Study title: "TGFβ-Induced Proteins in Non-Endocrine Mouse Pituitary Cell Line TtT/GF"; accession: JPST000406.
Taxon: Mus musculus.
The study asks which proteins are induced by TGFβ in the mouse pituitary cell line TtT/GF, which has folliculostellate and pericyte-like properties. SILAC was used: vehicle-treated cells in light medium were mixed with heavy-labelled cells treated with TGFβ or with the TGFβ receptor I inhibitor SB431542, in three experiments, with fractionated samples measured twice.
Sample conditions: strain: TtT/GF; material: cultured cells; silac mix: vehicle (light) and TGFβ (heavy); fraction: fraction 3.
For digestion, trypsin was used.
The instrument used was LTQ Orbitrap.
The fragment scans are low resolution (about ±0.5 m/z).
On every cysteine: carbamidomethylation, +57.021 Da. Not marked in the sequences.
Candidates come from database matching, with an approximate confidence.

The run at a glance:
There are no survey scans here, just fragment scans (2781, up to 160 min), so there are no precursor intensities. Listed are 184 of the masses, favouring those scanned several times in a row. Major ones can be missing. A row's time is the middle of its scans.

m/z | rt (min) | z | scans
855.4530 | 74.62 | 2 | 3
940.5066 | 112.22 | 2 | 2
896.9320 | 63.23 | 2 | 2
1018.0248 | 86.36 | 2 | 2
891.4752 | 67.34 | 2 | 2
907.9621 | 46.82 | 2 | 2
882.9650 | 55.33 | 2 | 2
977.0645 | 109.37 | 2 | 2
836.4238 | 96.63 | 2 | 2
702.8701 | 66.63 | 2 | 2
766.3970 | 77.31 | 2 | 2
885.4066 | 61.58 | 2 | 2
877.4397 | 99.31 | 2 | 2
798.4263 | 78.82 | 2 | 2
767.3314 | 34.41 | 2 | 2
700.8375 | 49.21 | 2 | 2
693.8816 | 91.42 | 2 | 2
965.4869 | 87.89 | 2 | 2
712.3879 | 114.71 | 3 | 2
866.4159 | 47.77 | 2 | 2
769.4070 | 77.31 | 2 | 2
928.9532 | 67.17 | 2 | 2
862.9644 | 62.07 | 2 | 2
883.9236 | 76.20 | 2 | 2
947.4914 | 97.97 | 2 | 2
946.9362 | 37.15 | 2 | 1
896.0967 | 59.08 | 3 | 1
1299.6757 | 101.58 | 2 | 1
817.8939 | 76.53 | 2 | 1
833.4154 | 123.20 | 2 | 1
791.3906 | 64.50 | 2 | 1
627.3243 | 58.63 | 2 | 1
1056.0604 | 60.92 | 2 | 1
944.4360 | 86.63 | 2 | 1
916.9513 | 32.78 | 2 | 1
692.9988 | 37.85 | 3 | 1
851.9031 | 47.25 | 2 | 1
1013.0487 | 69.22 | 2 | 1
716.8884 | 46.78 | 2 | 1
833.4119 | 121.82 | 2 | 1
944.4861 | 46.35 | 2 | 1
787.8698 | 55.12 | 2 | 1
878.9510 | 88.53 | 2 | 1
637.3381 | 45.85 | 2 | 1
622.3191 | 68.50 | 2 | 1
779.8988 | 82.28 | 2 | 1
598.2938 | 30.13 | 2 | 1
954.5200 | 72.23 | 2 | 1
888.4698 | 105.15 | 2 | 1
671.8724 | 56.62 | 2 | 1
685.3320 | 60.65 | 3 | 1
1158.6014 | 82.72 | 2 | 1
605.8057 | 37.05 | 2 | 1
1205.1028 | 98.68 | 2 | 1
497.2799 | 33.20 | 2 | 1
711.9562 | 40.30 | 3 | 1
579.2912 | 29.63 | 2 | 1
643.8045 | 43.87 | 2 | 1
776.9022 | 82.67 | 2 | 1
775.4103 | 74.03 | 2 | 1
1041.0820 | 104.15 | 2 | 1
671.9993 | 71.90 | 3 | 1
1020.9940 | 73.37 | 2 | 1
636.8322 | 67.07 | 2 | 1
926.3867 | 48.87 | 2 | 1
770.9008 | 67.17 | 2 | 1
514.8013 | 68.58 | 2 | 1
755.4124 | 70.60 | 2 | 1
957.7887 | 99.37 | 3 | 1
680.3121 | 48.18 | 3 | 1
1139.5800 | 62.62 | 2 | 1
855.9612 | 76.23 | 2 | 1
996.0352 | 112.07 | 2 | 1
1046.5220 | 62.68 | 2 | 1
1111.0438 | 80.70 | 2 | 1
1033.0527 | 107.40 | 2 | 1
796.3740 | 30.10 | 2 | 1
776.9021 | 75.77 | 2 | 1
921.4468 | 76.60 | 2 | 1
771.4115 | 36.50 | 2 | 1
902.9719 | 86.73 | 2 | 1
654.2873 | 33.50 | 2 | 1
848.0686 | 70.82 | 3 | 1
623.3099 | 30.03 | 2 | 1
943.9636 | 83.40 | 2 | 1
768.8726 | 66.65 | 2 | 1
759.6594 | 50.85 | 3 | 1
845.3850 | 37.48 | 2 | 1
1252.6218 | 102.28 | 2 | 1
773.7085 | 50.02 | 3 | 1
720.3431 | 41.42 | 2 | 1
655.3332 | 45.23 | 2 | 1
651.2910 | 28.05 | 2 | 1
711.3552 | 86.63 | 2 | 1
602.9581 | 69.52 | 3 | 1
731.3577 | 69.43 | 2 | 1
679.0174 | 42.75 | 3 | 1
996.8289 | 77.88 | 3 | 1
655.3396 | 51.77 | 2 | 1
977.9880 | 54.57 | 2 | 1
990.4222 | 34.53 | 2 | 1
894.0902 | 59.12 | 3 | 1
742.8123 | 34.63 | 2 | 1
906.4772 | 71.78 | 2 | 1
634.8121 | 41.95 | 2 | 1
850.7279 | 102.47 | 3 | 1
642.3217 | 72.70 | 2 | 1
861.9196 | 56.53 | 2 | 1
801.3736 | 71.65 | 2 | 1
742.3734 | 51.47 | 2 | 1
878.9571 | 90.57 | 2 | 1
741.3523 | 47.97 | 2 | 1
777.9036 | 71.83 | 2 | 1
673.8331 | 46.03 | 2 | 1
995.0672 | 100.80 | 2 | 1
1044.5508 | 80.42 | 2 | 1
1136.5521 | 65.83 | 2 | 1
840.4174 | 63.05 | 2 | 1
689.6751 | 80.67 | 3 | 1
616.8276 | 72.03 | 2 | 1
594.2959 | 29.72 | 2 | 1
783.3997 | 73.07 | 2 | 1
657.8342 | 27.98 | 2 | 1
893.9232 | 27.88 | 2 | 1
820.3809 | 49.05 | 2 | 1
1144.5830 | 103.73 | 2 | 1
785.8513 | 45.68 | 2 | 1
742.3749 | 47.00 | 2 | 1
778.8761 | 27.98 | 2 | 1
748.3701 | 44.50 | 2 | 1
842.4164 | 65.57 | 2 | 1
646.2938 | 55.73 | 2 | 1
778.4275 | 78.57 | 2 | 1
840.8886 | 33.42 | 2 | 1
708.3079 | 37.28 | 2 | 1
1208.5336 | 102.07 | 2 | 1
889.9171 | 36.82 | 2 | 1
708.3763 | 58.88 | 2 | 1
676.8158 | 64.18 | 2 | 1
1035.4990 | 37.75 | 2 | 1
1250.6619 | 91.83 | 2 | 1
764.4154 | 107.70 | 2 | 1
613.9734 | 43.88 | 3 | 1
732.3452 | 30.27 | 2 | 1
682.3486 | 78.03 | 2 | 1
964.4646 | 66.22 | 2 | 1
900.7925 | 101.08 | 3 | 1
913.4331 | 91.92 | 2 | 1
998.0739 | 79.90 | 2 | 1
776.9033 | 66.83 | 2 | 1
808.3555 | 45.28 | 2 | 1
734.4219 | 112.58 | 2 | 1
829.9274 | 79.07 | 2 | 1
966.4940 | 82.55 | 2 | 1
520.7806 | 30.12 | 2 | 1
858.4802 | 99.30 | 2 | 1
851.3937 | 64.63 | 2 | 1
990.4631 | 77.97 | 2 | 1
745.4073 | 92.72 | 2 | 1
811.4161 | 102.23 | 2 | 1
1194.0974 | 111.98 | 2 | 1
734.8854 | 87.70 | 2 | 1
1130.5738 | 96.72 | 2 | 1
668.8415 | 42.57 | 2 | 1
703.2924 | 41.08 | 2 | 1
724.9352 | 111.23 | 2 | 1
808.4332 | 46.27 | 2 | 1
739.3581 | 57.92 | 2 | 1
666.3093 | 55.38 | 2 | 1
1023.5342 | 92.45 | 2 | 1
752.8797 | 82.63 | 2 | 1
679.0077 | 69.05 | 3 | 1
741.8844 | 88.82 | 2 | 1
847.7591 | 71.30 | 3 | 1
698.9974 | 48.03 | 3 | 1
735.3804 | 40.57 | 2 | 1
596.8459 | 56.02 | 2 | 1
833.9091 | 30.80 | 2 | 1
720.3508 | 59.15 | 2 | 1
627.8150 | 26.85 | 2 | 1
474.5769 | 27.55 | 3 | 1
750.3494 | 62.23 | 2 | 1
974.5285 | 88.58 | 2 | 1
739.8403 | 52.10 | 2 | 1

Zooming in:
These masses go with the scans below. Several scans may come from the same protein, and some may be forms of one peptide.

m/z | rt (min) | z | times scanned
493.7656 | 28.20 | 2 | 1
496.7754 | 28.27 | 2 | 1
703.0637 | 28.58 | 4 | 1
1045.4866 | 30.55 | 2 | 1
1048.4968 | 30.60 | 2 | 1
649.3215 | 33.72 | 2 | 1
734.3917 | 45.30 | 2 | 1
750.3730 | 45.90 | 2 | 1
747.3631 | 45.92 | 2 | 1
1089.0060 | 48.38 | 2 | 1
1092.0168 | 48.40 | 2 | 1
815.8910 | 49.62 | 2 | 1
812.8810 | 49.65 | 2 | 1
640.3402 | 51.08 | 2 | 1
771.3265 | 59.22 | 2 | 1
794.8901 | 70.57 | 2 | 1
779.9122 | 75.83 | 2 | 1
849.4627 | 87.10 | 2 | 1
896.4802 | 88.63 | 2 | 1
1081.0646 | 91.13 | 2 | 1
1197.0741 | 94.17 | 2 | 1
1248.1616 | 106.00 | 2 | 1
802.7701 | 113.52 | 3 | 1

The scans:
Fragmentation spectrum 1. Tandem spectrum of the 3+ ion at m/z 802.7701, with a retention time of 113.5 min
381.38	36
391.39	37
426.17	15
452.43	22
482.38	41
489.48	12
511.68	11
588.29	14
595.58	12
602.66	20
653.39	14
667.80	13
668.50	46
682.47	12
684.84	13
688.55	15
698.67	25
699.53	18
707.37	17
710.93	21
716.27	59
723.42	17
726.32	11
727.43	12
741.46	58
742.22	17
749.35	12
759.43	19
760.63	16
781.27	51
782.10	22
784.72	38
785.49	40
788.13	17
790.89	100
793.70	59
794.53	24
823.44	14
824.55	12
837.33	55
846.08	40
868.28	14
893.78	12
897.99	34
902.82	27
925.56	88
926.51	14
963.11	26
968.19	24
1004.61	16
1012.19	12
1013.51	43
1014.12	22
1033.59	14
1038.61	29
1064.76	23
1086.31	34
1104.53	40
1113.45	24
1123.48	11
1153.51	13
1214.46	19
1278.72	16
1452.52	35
Peak annotations: 381.38 = y3 | 482.38 = y4 | 595.58 = y5 | 682.47 = y6 | 868.28 = y8 | 925.56 = y9 | 1038.61 = y10 | 846.08 = y16++ | 902.82 = y17++ | 968.19 = y18++ | 716.27 = b6 | 684.84 = b12++ | 741.46 = b13++ | 963.11 = b18++ | 1004.61 = b19-H2O++ | 1104.53 = b21-H2O++ | 1013.51 = b9 or b19++ | 926.51 = y9 isotope
Top candidate: QLTEMLPSILNQLGADSLTSLR(+6) [high]
From: Transcription factor BTF3 (Btf3, Q64152)

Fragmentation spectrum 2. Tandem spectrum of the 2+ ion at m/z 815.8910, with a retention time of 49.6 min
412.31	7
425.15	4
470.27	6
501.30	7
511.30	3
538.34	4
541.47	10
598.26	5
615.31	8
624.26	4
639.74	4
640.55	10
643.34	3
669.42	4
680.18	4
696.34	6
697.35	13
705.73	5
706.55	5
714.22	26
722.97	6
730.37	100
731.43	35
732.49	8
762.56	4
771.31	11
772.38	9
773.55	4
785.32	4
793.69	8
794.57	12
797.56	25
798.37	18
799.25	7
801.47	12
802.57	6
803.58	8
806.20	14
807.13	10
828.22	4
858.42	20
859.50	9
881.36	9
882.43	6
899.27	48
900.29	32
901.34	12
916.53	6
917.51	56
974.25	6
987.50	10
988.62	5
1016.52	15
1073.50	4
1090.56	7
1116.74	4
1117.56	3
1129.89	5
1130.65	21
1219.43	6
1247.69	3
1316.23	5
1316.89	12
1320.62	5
Peak annotations: 412.31 = y4 | 541.47 = y5 | 640.55 = y6 | 803.58 = y7 | 917.51 = y8 | 1016.52 = y9 | 1130.65 = y10 | 1316.89 = y11 | 722.97 = y12++ | 501.30 = b4 | 615.31 = b5 | 714.22 = b6 | 1090.56 = b9 | 1219.43 = b10 | 1320.62 = b11 | 598.26 = b5-NH3 | 696.34 = b6-H2O | 697.35 = b6-NH3 | 1073.50 = b9-NH3
Top candidate: ADQWNVNYVETSAK(+6) [high]
From: Ras-related protein Ral-A (Rala, P63321)

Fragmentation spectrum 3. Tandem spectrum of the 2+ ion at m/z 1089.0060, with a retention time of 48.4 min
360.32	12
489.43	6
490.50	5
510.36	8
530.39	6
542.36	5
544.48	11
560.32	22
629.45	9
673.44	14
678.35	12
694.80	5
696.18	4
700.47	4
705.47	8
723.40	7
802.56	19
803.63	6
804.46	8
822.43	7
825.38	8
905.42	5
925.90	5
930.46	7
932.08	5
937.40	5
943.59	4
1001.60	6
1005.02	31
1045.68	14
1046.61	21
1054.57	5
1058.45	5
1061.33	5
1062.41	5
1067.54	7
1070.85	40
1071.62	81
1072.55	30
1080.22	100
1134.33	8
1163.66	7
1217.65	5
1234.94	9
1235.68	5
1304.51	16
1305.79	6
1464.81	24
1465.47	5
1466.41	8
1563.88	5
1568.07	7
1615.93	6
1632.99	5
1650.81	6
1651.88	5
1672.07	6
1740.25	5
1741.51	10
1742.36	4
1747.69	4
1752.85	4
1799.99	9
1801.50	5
Peak annotations: 360.32 = y3 | 489.43 = y4 | 560.32 = y5 | 673.44 = y6 | 802.56 = y7 | 930.46 = y8 | 1001.60 = y9 | 1217.65 = y11 | 1304.51 = y12 | 1464.81 = y13 | 1563.88 = y14 | 1650.81 = y15 | 542.36 = y5-H2O | 1632.99 = y15-H2O | 510.36 = b5-NH3 | 943.59 = b9-NH3 | 1799.99 = b17-H2O | 1071.62 = b10-H2O or y10-NH3 | 1080.22 = parent-H2O++ | 803.63 = y7 isotope | 1651.88 = y15 isotope
Top candidate: QPTVTSVCSESAQELAEGQR [high]
From: PDZ and LIM domain protein 5 (Pdlim5, Q8CI51)

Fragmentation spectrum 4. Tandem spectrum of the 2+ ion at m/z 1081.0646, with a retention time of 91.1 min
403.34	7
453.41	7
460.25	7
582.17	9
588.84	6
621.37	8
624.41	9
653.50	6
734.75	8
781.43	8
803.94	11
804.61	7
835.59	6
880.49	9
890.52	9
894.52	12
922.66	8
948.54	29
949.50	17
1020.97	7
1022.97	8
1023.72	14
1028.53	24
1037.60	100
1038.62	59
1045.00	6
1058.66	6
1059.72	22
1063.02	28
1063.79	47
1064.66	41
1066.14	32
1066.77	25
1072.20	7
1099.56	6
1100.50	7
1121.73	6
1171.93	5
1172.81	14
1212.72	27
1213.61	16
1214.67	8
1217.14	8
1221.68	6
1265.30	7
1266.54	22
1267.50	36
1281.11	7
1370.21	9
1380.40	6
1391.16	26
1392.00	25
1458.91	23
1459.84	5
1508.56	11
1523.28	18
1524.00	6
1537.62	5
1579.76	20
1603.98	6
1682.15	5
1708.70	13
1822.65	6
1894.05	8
Peak annotations: 453.41 = y4 | 582.17 = y5 | 880.49 = y8 | 1267.50 = y11 | 1380.40 = y12 | 781.43 = b8 | 894.52 = b9 | 1023.72 = b10 | 1508.56 = b14 | 1579.76 = b15 | 1708.70 = b16 | 1822.65 = b17 | 1894.05 = b18 | 1072.20 = parent-H2O++
Top candidate: IAIAALEVLEEENLAENADK(+6) [medium]
From: Ornithine aminotransferase, mitochondrial (Oat, P29758), if the peptide is right

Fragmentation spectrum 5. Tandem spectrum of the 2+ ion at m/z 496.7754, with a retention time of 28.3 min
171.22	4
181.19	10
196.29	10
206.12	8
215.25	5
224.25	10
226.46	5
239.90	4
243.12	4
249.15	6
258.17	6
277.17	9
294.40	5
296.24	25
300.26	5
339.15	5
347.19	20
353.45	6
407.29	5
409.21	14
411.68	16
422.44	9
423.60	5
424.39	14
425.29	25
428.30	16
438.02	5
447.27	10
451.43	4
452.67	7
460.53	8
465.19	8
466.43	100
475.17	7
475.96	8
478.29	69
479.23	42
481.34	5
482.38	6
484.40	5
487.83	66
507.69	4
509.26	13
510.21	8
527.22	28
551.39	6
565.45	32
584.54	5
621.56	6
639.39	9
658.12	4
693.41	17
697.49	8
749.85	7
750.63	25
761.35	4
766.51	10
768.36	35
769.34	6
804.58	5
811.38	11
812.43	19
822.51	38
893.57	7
Peak annotations: 181.19 = y1 | 296.24 = y2 | 409.21 = y3 | 466.43 = y4 | 565.45 = y5 | 693.41 = y6 | 347.19 = y6++ | 822.51 = y7 | 411.68 = y7++ | 893.57 = y8 | 447.27 = y8++ | 171.22 = b2 | 300.26 = b3 | 428.30 = b4 | 527.22 = b5 | 697.49 = b7 | 812.43 = b8 | 804.58 = y7-H2O | 509.26 = b5-H2O | 487.83 = parent-H2O++
Top candidate: VAEQVGIDR(+6) [high]
From: Phosphatidylinositol-binding clathrin assembly protein (Picalm, Q7M6Y3)

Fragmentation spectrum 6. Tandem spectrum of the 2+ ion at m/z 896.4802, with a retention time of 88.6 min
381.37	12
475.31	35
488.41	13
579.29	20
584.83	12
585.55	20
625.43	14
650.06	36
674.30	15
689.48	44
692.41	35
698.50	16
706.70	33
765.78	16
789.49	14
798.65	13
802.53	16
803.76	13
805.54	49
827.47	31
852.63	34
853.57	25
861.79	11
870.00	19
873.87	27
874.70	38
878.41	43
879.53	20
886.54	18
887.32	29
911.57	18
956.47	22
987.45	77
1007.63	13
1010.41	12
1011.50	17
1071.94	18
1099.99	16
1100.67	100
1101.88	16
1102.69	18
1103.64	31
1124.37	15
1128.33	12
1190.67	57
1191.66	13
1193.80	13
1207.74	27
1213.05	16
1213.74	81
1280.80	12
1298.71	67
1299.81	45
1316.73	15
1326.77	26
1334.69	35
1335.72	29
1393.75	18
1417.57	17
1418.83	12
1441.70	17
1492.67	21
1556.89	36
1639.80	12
Peak annotations: 698.50 = y6 | 827.47 = y7 | 987.45 = y8 | 1100.67 = y9 | 1213.74 = y10 | 1326.77 = y11 | 1441.70 = y12 | 1556.89 = y13 | 579.29 = b5 | 692.41 = b6 | 805.54 = b7 | 1207.74 = b10 | 1393.75 = b12 | 1492.67 = b13 | 1639.80 = b14 | 381.37 = y3-H2O | 1190.67 = b10-NH3 | 1191.66 = b10-NH3 isotope
Top candidate: TK(+6)DDIIICEIGEVFK(+6) [high]
From: Sorting and assembly machinery component 50 homolog (Samm50, Q8BGH2)

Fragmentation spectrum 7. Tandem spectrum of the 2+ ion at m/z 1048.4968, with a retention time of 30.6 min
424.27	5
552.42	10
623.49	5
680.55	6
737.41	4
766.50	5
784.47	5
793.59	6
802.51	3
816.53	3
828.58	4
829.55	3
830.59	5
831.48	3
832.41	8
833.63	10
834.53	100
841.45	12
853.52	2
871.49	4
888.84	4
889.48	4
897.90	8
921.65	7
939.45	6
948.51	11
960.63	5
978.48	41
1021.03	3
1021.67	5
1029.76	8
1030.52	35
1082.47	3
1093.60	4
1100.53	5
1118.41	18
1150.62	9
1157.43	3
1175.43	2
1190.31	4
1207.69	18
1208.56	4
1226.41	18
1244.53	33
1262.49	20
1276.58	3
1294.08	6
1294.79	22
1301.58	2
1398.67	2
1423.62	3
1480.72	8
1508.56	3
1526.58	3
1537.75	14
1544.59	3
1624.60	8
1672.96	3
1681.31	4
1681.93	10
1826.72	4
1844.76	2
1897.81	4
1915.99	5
Peak annotations: 424.27 = y4 | 552.42 = y6 | 623.49 = y7 | 680.55 = y8 | 737.41 = y9 | 834.53 = y10 | 921.65 = y11 | 978.48 = y12 | 1093.60 = y13 | 1150.62 = y14 | 1207.69 = y15 | 1294.79 = y16 | 1423.62 = y17 | 1480.72 = y18 | 1537.75 = y19 | 1681.93 = y21 | 841.45 = y21++ | 897.90 = y22++ | 948.51 = y23++ | 802.51 = b9 | 889.48 = b10 | 1118.41 = b13 | 1175.43 = b14 | 1262.49 = b15 | 1544.59 = b19 | 1672.96 = b21 | 1844.76 = b23 | 1915.99 = b24 | 816.53 = y10-H2O | 960.63 = y12-H2O | 1276.58 = y16-H2O | 832.41 = y21-H2O++ | 784.47 = b9-H2O | 871.49 = b10-H2O | 1100.53 = b13-H2O | 1244.53 = b15-H2O | 1398.67 = b17-H2O | 1897.81 = b24-H2O | 1208.56 = y15 isotope
Top candidate: LSTLGSGGESGGDGSPGGAGATAAR(+6) [high]
From: Membrane-associated progesterone receptor component 2 (Pgrmc2, Q80UU9)

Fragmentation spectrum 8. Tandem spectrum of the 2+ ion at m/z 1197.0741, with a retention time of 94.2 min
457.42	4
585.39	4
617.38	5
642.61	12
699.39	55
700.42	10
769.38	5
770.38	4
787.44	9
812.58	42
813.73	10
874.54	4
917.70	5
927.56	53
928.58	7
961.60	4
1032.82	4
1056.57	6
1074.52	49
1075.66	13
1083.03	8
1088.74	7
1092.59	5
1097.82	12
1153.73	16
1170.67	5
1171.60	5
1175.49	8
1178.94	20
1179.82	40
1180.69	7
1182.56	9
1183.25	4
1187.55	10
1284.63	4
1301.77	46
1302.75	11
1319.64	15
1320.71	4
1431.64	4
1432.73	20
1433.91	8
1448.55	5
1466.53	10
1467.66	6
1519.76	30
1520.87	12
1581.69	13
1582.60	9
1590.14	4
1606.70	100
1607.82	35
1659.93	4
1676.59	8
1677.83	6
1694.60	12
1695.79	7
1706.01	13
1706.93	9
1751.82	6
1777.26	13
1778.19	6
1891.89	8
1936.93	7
Peak annotations: 457.42 = y3 | 585.39 = y4 | 699.39 = y6 | 812.58 = y7 | 927.56 = y8 | 1074.52 = y9 | 1187.55 = y10 | 1301.77 = y11 | 1432.73 = y12 | 1519.76 = y13 | 1606.70 = y14 | 1706.01 = y15 | 1891.89 = y17 | 1097.82 = y20++ | 617.38 = b6 | 787.44 = b8 | 874.54 = b9 | 961.60 = b10 | 1092.59 = b11 | 1319.64 = b13 | 1466.53 = b14 | 1581.69 = b15 | 1694.60 = b16 | 1751.82 = b17 | 1936.93 = b19 | 1056.57 = y9-H2O | 1170.67 = y10-NH3 | 1284.63 = y11-NH3 | 1088.74 = y20-H2O++ | 769.38 = b8-H2O | 1448.55 = b14-H2O | 1676.59 = b16-H2O | 642.61 = y5 or y11-H2O++ | 700.42 = y6 isotope | 813.73 = y7 isotope | 928.58 = y8 isotope | 1075.66 = y9 isotope | 1302.75 = y11 isotope | 1320.71 = b13 isotope | 1433.91 = y12 isotope | 1467.66 = b14 isotope | 1520.87 = y13 isotope | 1582.60 = b15 isotope | 1607.82 = y14 isotope | 1695.79 = b16 isotope | 1706.93 = y15 isotope
Top candidate: AQSSQDAVSSMNLFDLGGQYLR(+6) [high]
From: Poly(U)-binding-splicing factor PUF60 (Puf60, Q3UEB3)

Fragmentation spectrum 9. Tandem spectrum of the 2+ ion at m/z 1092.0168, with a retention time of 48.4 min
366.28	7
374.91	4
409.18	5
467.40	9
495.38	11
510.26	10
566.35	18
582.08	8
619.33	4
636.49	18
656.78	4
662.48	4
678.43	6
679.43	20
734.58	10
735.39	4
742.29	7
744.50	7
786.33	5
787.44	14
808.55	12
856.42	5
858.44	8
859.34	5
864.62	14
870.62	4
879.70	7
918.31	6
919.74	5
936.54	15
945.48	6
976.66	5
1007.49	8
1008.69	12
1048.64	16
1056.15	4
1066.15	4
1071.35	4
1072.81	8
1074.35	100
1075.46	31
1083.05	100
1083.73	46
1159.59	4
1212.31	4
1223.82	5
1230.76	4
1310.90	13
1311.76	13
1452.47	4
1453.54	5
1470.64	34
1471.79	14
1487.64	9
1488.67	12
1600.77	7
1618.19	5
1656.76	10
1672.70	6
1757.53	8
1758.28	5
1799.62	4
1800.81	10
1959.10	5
Relative to scan 3, the neutral mass is about 6.02 Da heavier. Shifted by that mass: that scan's y3 to 366.28, y4 to 495.38, y5 to 566.35, y6 to 679.43, y7 to 808.55.
Peak annotations: 366.28 = y3 | 495.38 = y4 | 566.35 = y5 | 679.43 = y6 | 808.55 = y7 | 936.54 = y8 | 1007.49 = y9 | 1223.82 = y11 | 1310.90 = y12 | 1470.64 = y13 | 1656.76 = y15 | 879.70 = y16++ | 662.48 = y6-NH3 | 1453.54 = y13-NH3 | 870.62 = y16-H2O++ | 409.18 = b4-NH3 | 510.26 = b5-NH3 | 856.42 = b8-NH3 | 1071.35 = b10-H2O | 1159.59 = b11-NH3 | 1230.76 = b12-NH3 | 1487.64 = b14-NH3 | 1600.77 = b15-NH3 | 1800.81 = b17-NH3 | 1083.05 = parent-H2O++ | 1311.76 = y12 isotope | 1471.79 = y13 isotope
Top candidate: QPTVTSVCSESAQELAEGQR(+6) [high]
From: PDZ and LIM domain protein 5 (Pdlim5, Q8CI51)

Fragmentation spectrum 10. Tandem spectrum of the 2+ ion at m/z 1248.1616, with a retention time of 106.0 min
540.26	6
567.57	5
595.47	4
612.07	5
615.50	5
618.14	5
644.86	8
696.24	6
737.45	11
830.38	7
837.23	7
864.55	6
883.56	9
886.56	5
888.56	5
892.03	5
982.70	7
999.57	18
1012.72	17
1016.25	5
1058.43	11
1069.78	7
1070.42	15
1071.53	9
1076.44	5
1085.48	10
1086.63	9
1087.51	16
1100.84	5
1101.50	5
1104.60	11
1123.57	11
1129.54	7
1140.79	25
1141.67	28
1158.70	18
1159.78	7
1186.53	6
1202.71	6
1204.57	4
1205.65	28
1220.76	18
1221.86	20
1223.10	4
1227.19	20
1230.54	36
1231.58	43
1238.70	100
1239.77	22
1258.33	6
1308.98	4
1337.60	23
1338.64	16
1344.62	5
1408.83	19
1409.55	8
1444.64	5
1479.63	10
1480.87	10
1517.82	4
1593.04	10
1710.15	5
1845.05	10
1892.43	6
Peak annotations: 567.57 = y5 | 737.45 = y7 | 1012.72 = y9 | 1238.70 = y11 | 1408.83 = y13 | 1479.63 = y14 | 1593.04 = y15 | 1087.51 = b9 | 1158.70 = b10 | 1123.57 = y10-H2O | 1220.76 = y11-H2O | 886.56 = b7-NH3 | 999.57 = b8-NH3 | 1070.42 = b9-NH3 | 1141.67 = y10 or b10-NH3 | 1337.60 = y12 or b12-NH3 | 1071.53 = b9-NH3 isotope | 1159.78 = b10 isotope | 1239.77 = y11 isotope
Top candidate: QEIFQEQLAAVPEFQGLGPLFK(+6) [fairly high]
From: Coatomer subunit gamma-1 (Copg1, Q9QZE5)

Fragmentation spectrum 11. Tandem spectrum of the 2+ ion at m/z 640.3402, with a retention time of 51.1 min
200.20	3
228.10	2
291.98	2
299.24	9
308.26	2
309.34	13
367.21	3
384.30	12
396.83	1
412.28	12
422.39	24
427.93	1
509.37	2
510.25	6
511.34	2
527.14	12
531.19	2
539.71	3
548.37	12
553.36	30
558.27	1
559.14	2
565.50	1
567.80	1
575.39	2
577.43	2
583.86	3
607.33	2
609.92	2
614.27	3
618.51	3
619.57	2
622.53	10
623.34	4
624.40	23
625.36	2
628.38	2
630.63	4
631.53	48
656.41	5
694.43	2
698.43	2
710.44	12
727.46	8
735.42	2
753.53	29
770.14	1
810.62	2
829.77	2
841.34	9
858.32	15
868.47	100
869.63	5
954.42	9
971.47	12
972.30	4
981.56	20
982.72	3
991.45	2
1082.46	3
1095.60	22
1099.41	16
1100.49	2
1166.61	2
Peak annotations: 309.34 = y2 | 422.39 = y3 | 553.36 = y4 | 624.40 = y5 | 753.53 = y6 | 868.47 = y7 | 981.56 = y8 | 1095.60 = y9 | 548.37 = y9++ | 583.86 = y10++ | 299.24 = b3 | 412.28 = b4 | 527.14 = b5 | 656.41 = b6 | 727.46 = b7 | 858.32 = b8 | 971.47 = b9 | 1099.41 = b10 | 510.25 = b5-NH3 | 710.44 = b7-NH3 | 841.34 = b8-NH3 | 954.42 = b9-NH3 | 1082.46 = b10-NH3 | 384.30 = a4 | 628.38 = a6 | 631.53 = parent-H2O++ | 511.34 = b5-NH3 isotope | 625.36 = y5 isotope | 869.63 = y7 isotope | 972.30 = b9 isotope | 982.72 = y8 isotope | 1100.49 = b10 isotope
Top candidate: LANIDEAMLQR(+6) [high]
From: Arginine--tRNA ligase, cytoplasmic (Rars1, Q9D0I9)

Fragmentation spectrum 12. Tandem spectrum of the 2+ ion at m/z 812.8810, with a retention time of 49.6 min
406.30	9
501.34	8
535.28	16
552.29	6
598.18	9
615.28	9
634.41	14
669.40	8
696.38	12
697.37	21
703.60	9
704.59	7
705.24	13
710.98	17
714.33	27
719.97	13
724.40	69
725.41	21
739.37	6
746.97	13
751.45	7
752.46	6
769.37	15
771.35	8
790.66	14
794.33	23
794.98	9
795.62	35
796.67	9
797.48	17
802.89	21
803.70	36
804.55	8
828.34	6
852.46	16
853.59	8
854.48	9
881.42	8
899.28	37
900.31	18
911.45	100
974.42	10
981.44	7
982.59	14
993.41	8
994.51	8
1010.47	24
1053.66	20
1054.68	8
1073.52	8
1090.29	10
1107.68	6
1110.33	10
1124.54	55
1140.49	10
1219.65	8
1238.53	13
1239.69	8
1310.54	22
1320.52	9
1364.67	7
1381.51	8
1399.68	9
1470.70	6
Compared with scan 2, the neutral mass is about 6.02 Da lighter. The peaks in common include scan 2's b4, b5, b6, b10 and b11. Shifted by that mass: scan 2's y4 to 406.30, y5 to 535.28, y6 to 634.41, y7 to 797.48, y8 to 911.45.
Peak annotations: 406.30 = y4 | 535.28 = y5 | 634.41 = y6 | 797.48 = y7 | 911.45 = y8 | 1010.47 = y9 | 1124.54 = y10 | 1310.54 = y11 | 719.97 = y12++ | 501.34 = b4 | 615.28 = b5 | 714.33 = b6 | 828.34 = b7 | 1219.65 = b10 | 1320.52 = b11 | 993.41 = y9-NH3 | 1107.68 = y10-NH3 | 710.98 = y12-H2O++ | 598.18 = b5-NH3 | 696.38 = b6-H2O | 697.37 = b6-NH3 | 974.42 = b8-NH3 | 1073.52 = b9-NH3 | 803.70 = parent-H2O++
Top candidate: ADQWNVNYVETSAK [high]
From: Ras-related protein Ral-A (Rala, P63321)

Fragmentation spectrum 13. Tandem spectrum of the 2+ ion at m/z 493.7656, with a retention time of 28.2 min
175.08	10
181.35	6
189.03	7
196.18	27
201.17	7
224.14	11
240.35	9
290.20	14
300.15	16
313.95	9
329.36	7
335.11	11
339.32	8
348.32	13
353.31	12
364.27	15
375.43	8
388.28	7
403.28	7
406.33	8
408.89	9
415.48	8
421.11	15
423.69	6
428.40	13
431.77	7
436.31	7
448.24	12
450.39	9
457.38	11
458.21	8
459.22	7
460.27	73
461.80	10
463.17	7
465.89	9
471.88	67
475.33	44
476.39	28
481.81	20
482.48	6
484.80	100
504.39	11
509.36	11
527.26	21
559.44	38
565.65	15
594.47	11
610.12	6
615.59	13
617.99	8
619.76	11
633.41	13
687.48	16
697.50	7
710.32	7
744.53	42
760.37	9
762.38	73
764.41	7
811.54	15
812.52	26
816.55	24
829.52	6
Against scan 5, this peptide measures about 6.02 Da lighter. The peaks in common include that scan's b3, b4, b5, b7 and b8. Moved by the same mass: that scan's y1 to 175.08, y2 to 290.20, y3 to 403.28, y4 to 460.27, y5 to 559.44.
Peak annotations: 175.08 = y1 | 290.20 = y2 | 403.28 = y3 | 460.27 = y4 | 559.44 = y5 | 687.48 = y6 | 816.55 = y7 | 408.89 = y7++ | 300.15 = b3 | 428.40 = b4 | 527.26 = b5 | 697.50 = b7 | 812.52 = b8 | 509.36 = b5-H2O | 484.80 = parent-H2O++
Top candidate: VAEQVGIDR [high]
From: Phosphatidylinositol-binding clathrin assembly protein (Picalm, Q7M6Y3)

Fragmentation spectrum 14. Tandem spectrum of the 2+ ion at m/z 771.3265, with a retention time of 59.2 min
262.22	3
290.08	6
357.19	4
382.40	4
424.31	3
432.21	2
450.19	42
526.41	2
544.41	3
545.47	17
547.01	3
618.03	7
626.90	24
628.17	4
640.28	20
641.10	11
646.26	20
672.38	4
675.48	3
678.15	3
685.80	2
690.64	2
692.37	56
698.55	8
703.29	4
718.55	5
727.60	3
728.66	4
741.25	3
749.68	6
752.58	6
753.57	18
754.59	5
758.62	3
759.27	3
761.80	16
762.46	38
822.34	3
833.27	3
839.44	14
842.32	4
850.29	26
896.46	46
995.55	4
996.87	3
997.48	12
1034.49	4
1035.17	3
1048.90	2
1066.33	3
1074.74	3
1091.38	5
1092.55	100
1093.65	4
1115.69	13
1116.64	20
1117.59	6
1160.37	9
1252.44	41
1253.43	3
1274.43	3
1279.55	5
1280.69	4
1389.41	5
Peak annotations: 545.47 = y4 | 692.37 = y5 | 839.44 = y6 | 896.46 = y7 | 995.55 = y8 | 1092.55 = y9 | 1252.44 = y10 | 626.90 = y10++ | 290.08 = b2 | 450.19 = b3 | 646.26 = b5 | 703.29 = b6 | 850.29 = b7 | 997.48 = b8 | 1160.37 = b9 | 1274.43 = b10 | 1389.41 = b11 | 432.21 = b3-H2O | 628.17 = b5-H2O | 262.22 = a2 | 762.46 = parent-H2O++ | 1093.65 = y9 isotope | 1253.43 = y10 isotope
Top candidate: CECPVGFFYNDK(+6) [high]
From: Fibrillin-1 (Fbn1, Q61554)

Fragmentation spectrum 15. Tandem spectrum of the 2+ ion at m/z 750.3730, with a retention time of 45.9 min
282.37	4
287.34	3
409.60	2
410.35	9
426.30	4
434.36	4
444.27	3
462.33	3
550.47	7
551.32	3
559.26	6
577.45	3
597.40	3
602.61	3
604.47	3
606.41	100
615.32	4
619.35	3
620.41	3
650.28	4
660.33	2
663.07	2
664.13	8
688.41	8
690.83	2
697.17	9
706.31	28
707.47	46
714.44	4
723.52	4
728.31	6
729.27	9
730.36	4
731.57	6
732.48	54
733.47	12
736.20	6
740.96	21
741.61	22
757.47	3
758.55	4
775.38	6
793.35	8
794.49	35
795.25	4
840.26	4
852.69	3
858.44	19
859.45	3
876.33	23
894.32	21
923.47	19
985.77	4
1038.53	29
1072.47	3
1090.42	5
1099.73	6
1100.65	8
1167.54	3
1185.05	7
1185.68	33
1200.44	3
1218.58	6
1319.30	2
Peak annotations: 410.35 = y3 | 606.41 = y5 | 707.47 = y6 | 794.49 = y7 | 923.47 = y8 | 1038.53 = y9 | 1185.68 = y10 | 706.31 = b7 | 793.35 = b8 | 894.32 = b9 | 1090.42 = b11 | 1218.58 = b12 | 1167.54 = y10-H2O | 444.27 = b5-H2O | 559.26 = b6-H2O | 688.41 = b7-H2O | 775.38 = b8-H2O | 876.33 = b9-H2O | 1072.47 = b11-H2O | 741.61 = parent-H2O++
Top candidate: GSGIFDESTPVQTR(+6) [high]
From: Jupiter microtubule associated homolog 2 (Jpt2, Q6PGH2)

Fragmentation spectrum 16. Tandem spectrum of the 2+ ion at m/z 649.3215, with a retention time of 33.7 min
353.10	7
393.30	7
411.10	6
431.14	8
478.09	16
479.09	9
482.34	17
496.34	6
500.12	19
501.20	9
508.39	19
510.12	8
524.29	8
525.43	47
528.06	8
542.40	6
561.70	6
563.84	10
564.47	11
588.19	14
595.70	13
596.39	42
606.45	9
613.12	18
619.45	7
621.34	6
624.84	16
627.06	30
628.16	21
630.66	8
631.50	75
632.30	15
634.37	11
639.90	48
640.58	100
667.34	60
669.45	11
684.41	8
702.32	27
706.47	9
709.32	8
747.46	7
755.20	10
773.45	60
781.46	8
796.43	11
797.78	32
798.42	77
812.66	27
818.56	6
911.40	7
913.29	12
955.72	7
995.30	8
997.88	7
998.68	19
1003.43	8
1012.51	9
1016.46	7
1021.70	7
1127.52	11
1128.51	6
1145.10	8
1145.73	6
Peak annotations: 411.10 = y3 | 525.43 = y4 | 596.39 = y5 | 667.34 = y6 | 798.42 = y7 | 911.40 = y8 | 998.68 = y9 | 564.47 = y10++ | 631.50 = b6 | 702.32 = b7 | 773.45 = b8 | 1016.46 = b10 | 1145.73 = b11 | 393.30 = y3-H2O | 508.39 = y4-NH3 | 781.46 = y7-NH3 | 482.34 = b5-H2O | 684.41 = b7-H2O | 500.12 = b5 or y9++ | 1127.52 = y10 or b11-H2O | 640.58 = parent-H2O++ | 632.30 = b6 isotope
Top candidate: AVESLMAANEEK(+6) [high]
From: Liprin-beta-1 (Ppfibp1, Q8C8U0)

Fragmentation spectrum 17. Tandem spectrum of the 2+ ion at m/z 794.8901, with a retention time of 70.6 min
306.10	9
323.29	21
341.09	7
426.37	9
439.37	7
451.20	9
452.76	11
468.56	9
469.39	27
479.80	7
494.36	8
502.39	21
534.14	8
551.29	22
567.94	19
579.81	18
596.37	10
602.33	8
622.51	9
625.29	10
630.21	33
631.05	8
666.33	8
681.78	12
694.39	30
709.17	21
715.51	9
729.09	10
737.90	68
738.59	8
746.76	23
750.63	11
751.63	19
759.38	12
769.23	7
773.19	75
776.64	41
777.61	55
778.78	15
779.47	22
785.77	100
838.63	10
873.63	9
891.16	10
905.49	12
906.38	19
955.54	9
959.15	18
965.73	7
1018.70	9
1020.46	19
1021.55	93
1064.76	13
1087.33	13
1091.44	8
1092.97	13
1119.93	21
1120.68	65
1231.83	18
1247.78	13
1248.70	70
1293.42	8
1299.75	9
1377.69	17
Peak annotations: 502.39 = y4 | 630.21 = y5 | 906.38 = y7 | 1021.55 = y8 | 1120.68 = y9 | 1248.70 = y10 | 1377.69 = y11 | 737.90 = y12++ | 341.09 = b3 | 469.39 = b4 | 323.29 = b3-H2O | 451.20 = b4-H2O | 551.29 = b5-NH3 | 666.33 = b6-NH3 | 779.47 = b7-NH3 | 785.77 = parent-H2O++ | 631.05 = y5 isotope
Top candidate: NPEQVDLYQFMAK(+6) [high]
From: Methionine--tRNA ligase, cytoplasmic (Mars1, Q68FL6)

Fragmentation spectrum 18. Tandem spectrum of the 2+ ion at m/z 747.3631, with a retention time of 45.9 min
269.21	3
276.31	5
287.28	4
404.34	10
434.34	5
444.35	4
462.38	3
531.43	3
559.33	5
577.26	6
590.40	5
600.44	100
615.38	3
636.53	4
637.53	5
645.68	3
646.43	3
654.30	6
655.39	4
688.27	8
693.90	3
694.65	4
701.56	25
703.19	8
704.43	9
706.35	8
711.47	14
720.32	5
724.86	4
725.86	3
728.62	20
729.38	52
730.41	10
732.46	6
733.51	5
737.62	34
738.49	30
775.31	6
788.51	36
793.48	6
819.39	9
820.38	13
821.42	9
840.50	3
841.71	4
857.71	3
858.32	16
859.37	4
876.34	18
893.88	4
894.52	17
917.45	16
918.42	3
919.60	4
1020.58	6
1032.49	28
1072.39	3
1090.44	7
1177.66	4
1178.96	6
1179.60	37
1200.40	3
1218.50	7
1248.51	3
Compared with scan 15, the neutral mass is about 6.02 Da lighter. Recurring here: scan 15's b7, b8, b9, b11 and b12. Moved by the same mass: that scan's y3 to 404.34, y5 to 600.44, y6 to 701.56, y7 to 788.51, y8 to 917.45.
Peak annotations: 276.31 = y2 | 404.34 = y3 | 600.44 = y5 | 701.56 = y6 | 788.51 = y7 | 917.45 = y8 | 1032.49 = y9 | 1179.60 = y10 | 590.40 = y10++ | 462.38 = b5 | 577.26 = b6 | 706.35 = b7 | 793.48 = b8 | 894.52 = b9 | 1090.44 = b11 | 1218.50 = b12 | 444.35 = b5-H2O | 559.33 = b6-H2O | 688.27 = b7-H2O | 775.31 = b8-H2O | 876.34 = b9-H2O | 1072.39 = b11-H2O | 287.28 = a4 | 434.34 = a5 | 918.42 = y8 isotope
Top candidate: GSGIFDESTPVQTR [high]
From: Jupiter microtubule associated homolog 2 (Jpt2, Q6PGH2)

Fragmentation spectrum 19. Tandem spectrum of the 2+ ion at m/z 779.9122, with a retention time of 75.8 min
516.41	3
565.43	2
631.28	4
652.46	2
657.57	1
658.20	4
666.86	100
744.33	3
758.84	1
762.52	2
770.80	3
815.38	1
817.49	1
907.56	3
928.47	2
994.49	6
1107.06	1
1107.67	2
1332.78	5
Peak annotations: 516.41 = y4 | 631.28 = y5 | 744.33 = y6 | 907.56 = y7 | 994.49 = y8 | 1332.78 = y11 | 666.86 = y11++ | 565.43 = b5 | 652.46 = b6 | 928.47 = b8 | 770.80 = parent-H2O++
Top candidate: LLPQLSYLDGYDR(+6) [high]
From: Acidic leucine-rich nuclear phosphoprotein 32 family member B (Anp32b, Q9EST5)

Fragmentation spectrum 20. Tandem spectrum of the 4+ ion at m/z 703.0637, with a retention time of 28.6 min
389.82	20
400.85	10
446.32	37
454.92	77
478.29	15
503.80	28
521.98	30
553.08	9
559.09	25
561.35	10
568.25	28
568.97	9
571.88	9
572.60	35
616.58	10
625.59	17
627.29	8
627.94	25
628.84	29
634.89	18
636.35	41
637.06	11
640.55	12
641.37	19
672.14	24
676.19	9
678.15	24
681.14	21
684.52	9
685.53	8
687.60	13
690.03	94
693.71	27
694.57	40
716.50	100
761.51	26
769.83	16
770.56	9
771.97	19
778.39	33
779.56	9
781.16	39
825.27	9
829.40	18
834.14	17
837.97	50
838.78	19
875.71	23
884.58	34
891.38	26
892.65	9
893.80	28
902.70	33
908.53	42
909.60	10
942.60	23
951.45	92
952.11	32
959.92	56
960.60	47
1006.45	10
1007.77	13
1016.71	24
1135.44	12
Peak annotations: 641.37 = y5 | 908.53 = y8 | 454.92 = y8++ | 521.98 = y9++ | 572.60 = y10++ | 636.35 = y11++ | 716.50 = y12++ | 781.16 = y13++ | 837.97 = y14++ | 902.70 = y15++ | 959.92 = y16++ | 1016.71 = y17++ | 561.35 = b5 | 778.39 = b7 | 389.82 = b7++ | 891.38 = b8 | 446.32 = b8++ | 1006.45 = b9 | 503.80 = b9++ | 1135.44 = b10 | 568.25 = b10++ | 625.59 = b11++ | 690.03 = b12++ | 769.83 = b13++ | 834.14 = b14++ | 884.58 = b15++ | 951.45 = b16++ | 779.56 = b7 isotope | 909.60 = y8 isotope
Top candidate: R(+6)PDGEGCIDENECQTK(+6)PGICENGR(+6) [high]
From: Fibrillin-1 (Fbn1, Q61554)

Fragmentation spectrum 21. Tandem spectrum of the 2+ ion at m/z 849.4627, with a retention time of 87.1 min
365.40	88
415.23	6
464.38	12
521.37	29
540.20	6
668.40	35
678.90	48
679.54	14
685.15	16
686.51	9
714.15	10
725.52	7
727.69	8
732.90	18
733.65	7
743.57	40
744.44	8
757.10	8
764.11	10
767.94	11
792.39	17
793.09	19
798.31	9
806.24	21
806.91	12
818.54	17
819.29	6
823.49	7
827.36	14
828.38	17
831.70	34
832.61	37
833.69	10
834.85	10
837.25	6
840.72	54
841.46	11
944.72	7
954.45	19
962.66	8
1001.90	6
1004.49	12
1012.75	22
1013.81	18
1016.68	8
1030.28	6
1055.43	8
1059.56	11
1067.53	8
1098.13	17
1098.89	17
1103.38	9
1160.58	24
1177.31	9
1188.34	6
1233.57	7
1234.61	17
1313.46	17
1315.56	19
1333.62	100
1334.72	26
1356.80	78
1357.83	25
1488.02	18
Peak annotations: 365.40 = y3 | 464.38 = y4 | 521.37 = y5 | 668.40 = y6 | 944.72 = y8 | 1059.56 = y9 | 1160.58 = y10 | 1356.80 = y12 | 678.90 = y12++ | 743.57 = y13++ | 793.09 = y14++ | 1234.61 = b11 | 1333.62 = b12 | 840.72 = parent-H2O++ | 1334.72 = b12 isotope | 1357.83 = y12 isotope
Top candidate: LVEPVTDYLFGVPSR(+6) [high]
From: Platelet-derived growth factor receptor beta (Pdgfrb, P05622)

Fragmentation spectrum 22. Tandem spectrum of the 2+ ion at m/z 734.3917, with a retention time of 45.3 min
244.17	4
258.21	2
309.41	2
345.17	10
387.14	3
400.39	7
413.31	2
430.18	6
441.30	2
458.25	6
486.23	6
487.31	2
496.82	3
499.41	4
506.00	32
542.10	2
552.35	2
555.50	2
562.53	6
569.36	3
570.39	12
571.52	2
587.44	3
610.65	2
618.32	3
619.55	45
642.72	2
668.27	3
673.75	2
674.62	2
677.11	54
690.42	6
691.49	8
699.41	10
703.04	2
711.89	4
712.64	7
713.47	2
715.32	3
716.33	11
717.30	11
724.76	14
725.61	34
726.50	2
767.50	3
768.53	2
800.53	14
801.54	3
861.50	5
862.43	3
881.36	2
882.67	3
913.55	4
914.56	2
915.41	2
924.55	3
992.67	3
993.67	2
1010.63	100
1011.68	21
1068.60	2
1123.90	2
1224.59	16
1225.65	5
Peak annotations: 244.17 = y2 | 400.39 = y3 | 499.41 = y4 | 570.39 = y5 | 699.41 = y6 | 800.53 = y7 | 913.55 = y8 | 1010.63 = y9 | 506.00 = y9++ | 562.53 = y10++ | 619.55 = y11++ | 677.11 = y12++ | 345.17 = b3 | 458.25 = b4 | 1068.60 = b10 | 1224.59 = b11 | 552.35 = y5-H2O | 992.67 = y9-H2O | 441.30 = b4-NH3 | 881.36 = b8-NH3 | 430.18 = a4 | 725.61 = parent-H2O++ | 571.52 = y5 isotope | 801.54 = y7 isotope | 914.56 = y8 isotope | 1011.68 = y9 isotope | 1225.65 = b11 isotope
Top candidate: DDNLPLTEAVRPK [high]
From: Synapse-associated protein 1 (Syap1, Q9D5V6)

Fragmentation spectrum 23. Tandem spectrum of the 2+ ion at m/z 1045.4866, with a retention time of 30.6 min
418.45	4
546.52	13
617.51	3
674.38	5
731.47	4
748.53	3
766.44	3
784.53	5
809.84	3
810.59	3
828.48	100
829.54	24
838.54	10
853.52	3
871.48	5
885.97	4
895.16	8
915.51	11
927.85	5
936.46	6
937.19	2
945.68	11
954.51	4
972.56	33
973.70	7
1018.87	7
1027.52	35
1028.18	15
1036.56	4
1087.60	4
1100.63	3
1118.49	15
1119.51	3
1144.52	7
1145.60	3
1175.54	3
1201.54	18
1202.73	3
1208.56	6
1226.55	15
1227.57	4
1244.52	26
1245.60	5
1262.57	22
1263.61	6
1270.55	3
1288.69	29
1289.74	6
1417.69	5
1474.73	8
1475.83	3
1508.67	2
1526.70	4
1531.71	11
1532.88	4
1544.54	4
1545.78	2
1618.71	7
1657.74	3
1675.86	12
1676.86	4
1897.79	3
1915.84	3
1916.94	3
Compared with scan 7, the neutral mass is about 6.02 Da lighter. Shared peaks include that scan's b13, b14, b15 and b24. Shifted by that mass: scan 7's y6 to 546.52, y7 to 617.51, y8 to 674.38, y9 to 731.47, y10 to 828.48.
Peak annotations: 546.52 = y6 | 617.51 = y7 | 674.38 = y8 | 731.47 = y9 | 828.48 = y10 | 915.51 = y11 | 972.56 = y12 | 1087.60 = y13 | 1144.52 = y14 | 1201.54 = y15 | 1288.69 = y16 | 1417.69 = y17 | 1474.73 = y18 | 1531.71 = y19 | 766.44 = y19++ | 1618.71 = y20 | 809.84 = y20++ | 1675.86 = y21 | 838.54 = y21++ | 895.16 = y22++ | 945.68 = y23++ | 1118.49 = b13 | 1175.54 = b14 | 1262.57 = b15 | 1915.84 = b24 | 954.51 = y12-H2O | 1270.55 = y16-H2O | 1657.74 = y21-H2O | 885.97 = y22-H2O++ | 936.46 = y23-H2O++ | 784.53 = b9-H2O | 871.48 = b10-H2O | 1100.63 = b13-H2O | 1244.52 = b15-H2O | 1526.70 = b19-H2O | 1036.56 = parent-H2O++ | 829.54 = y10 isotope | 973.70 = y12 isotope | 1119.51 = b13 isotope | 1145.60 = y14 isotope | 1202.73 = y15 isotope | 1263.61 = b15 isotope | 1289.74 = y16 isotope | 1475.83 = y18 isotope | 1532.88 = y19 isotope | 1676.86 = y21 isotope | 1916.94 = b24 isotope
Top candidate: LSTLGSGGESGGDGSPGGAGATAAR [high]
From: Membrane-associated progesterone receptor component 2 (Pgrmc2, Q80UU9)

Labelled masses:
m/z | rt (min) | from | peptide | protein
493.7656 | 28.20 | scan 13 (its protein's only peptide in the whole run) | VAEQVGIDR | Picalm (rests on one peptide)
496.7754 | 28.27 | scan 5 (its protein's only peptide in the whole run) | VAEQVGIDR(+6) | Picalm (rests on one peptide)
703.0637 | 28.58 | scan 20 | R(+6)PDGEGCIDENECQTK(+6)PGICENGR(+6) | Fbn1
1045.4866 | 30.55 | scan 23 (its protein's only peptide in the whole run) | LSTLGSGGESGGDGSPGGAGATAAR | Pgrmc2 (rests on one peptide)
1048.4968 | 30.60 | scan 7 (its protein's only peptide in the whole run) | LSTLGSGGESGGDGSPGGAGATAAR(+6) | Pgrmc2 (rests on one peptide)
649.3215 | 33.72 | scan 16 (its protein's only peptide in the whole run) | AVESLMAANEEK(+6) | Ppfibp1 (rests on one peptide)
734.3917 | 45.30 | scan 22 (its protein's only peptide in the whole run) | DDNLPLTEAVRPK | Syap1 (rests on one peptide)
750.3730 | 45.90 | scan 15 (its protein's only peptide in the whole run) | GSGIFDESTPVQTR(+6) | Jpt2 (rests on one peptide)
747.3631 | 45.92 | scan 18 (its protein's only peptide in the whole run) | GSGIFDESTPVQTR | Jpt2 (rests on one peptide)
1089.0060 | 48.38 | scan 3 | QPTVTSVCSESAQELAEGQR | Pdlim5
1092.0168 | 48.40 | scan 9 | QPTVTSVCSESAQELAEGQR(+6) | Pdlim5
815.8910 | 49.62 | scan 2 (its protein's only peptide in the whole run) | ADQWNVNYVETSAK(+6) | Rala (rests on one peptide)
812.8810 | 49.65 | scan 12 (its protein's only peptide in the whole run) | ADQWNVNYVETSAK | Rala (rests on one peptide)
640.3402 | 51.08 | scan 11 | LANIDEAMLQR(+6) | Rars1
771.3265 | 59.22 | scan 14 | CECPVGFFYNDK(+6) | Fbn1
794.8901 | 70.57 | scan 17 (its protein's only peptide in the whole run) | NPEQVDLYQFMAK(+6) | Mars1 (rests on one peptide)
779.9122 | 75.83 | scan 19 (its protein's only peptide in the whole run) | LLPQLSYLDGYDR(+6) | Anp32b (rests on one peptide)
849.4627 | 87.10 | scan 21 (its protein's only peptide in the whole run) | LVEPVTDYLFGVPSR(+6) | Pdgfrb (rests on one peptide)
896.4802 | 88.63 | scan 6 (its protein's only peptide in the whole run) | TK(+6)DDIIICEIGEVFK(+6) | Samm50 (rests on one peptide)
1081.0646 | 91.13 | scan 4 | IAIAALEVLEEENLAENADK(+6) (uncertain) | Oat, if the peptide is right
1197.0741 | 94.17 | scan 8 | AQSSQDAVSSMNLFDLGGQYLR(+6) | Puf60
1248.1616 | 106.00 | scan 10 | QEIFQEQLAAVPEFQGLGPLFK(+6) | Copg1
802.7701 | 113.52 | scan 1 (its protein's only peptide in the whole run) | QLTEMLPSILNQLGADSLTSLR(+6) | Btf3 (rests on one peptide)

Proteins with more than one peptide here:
- Scans 14 and 20: 2 peptides of Fibrillin-1 (Fbn1, Q61554). These scans cover residues 1793-1804 and 2285-2308 of its 2873 residues.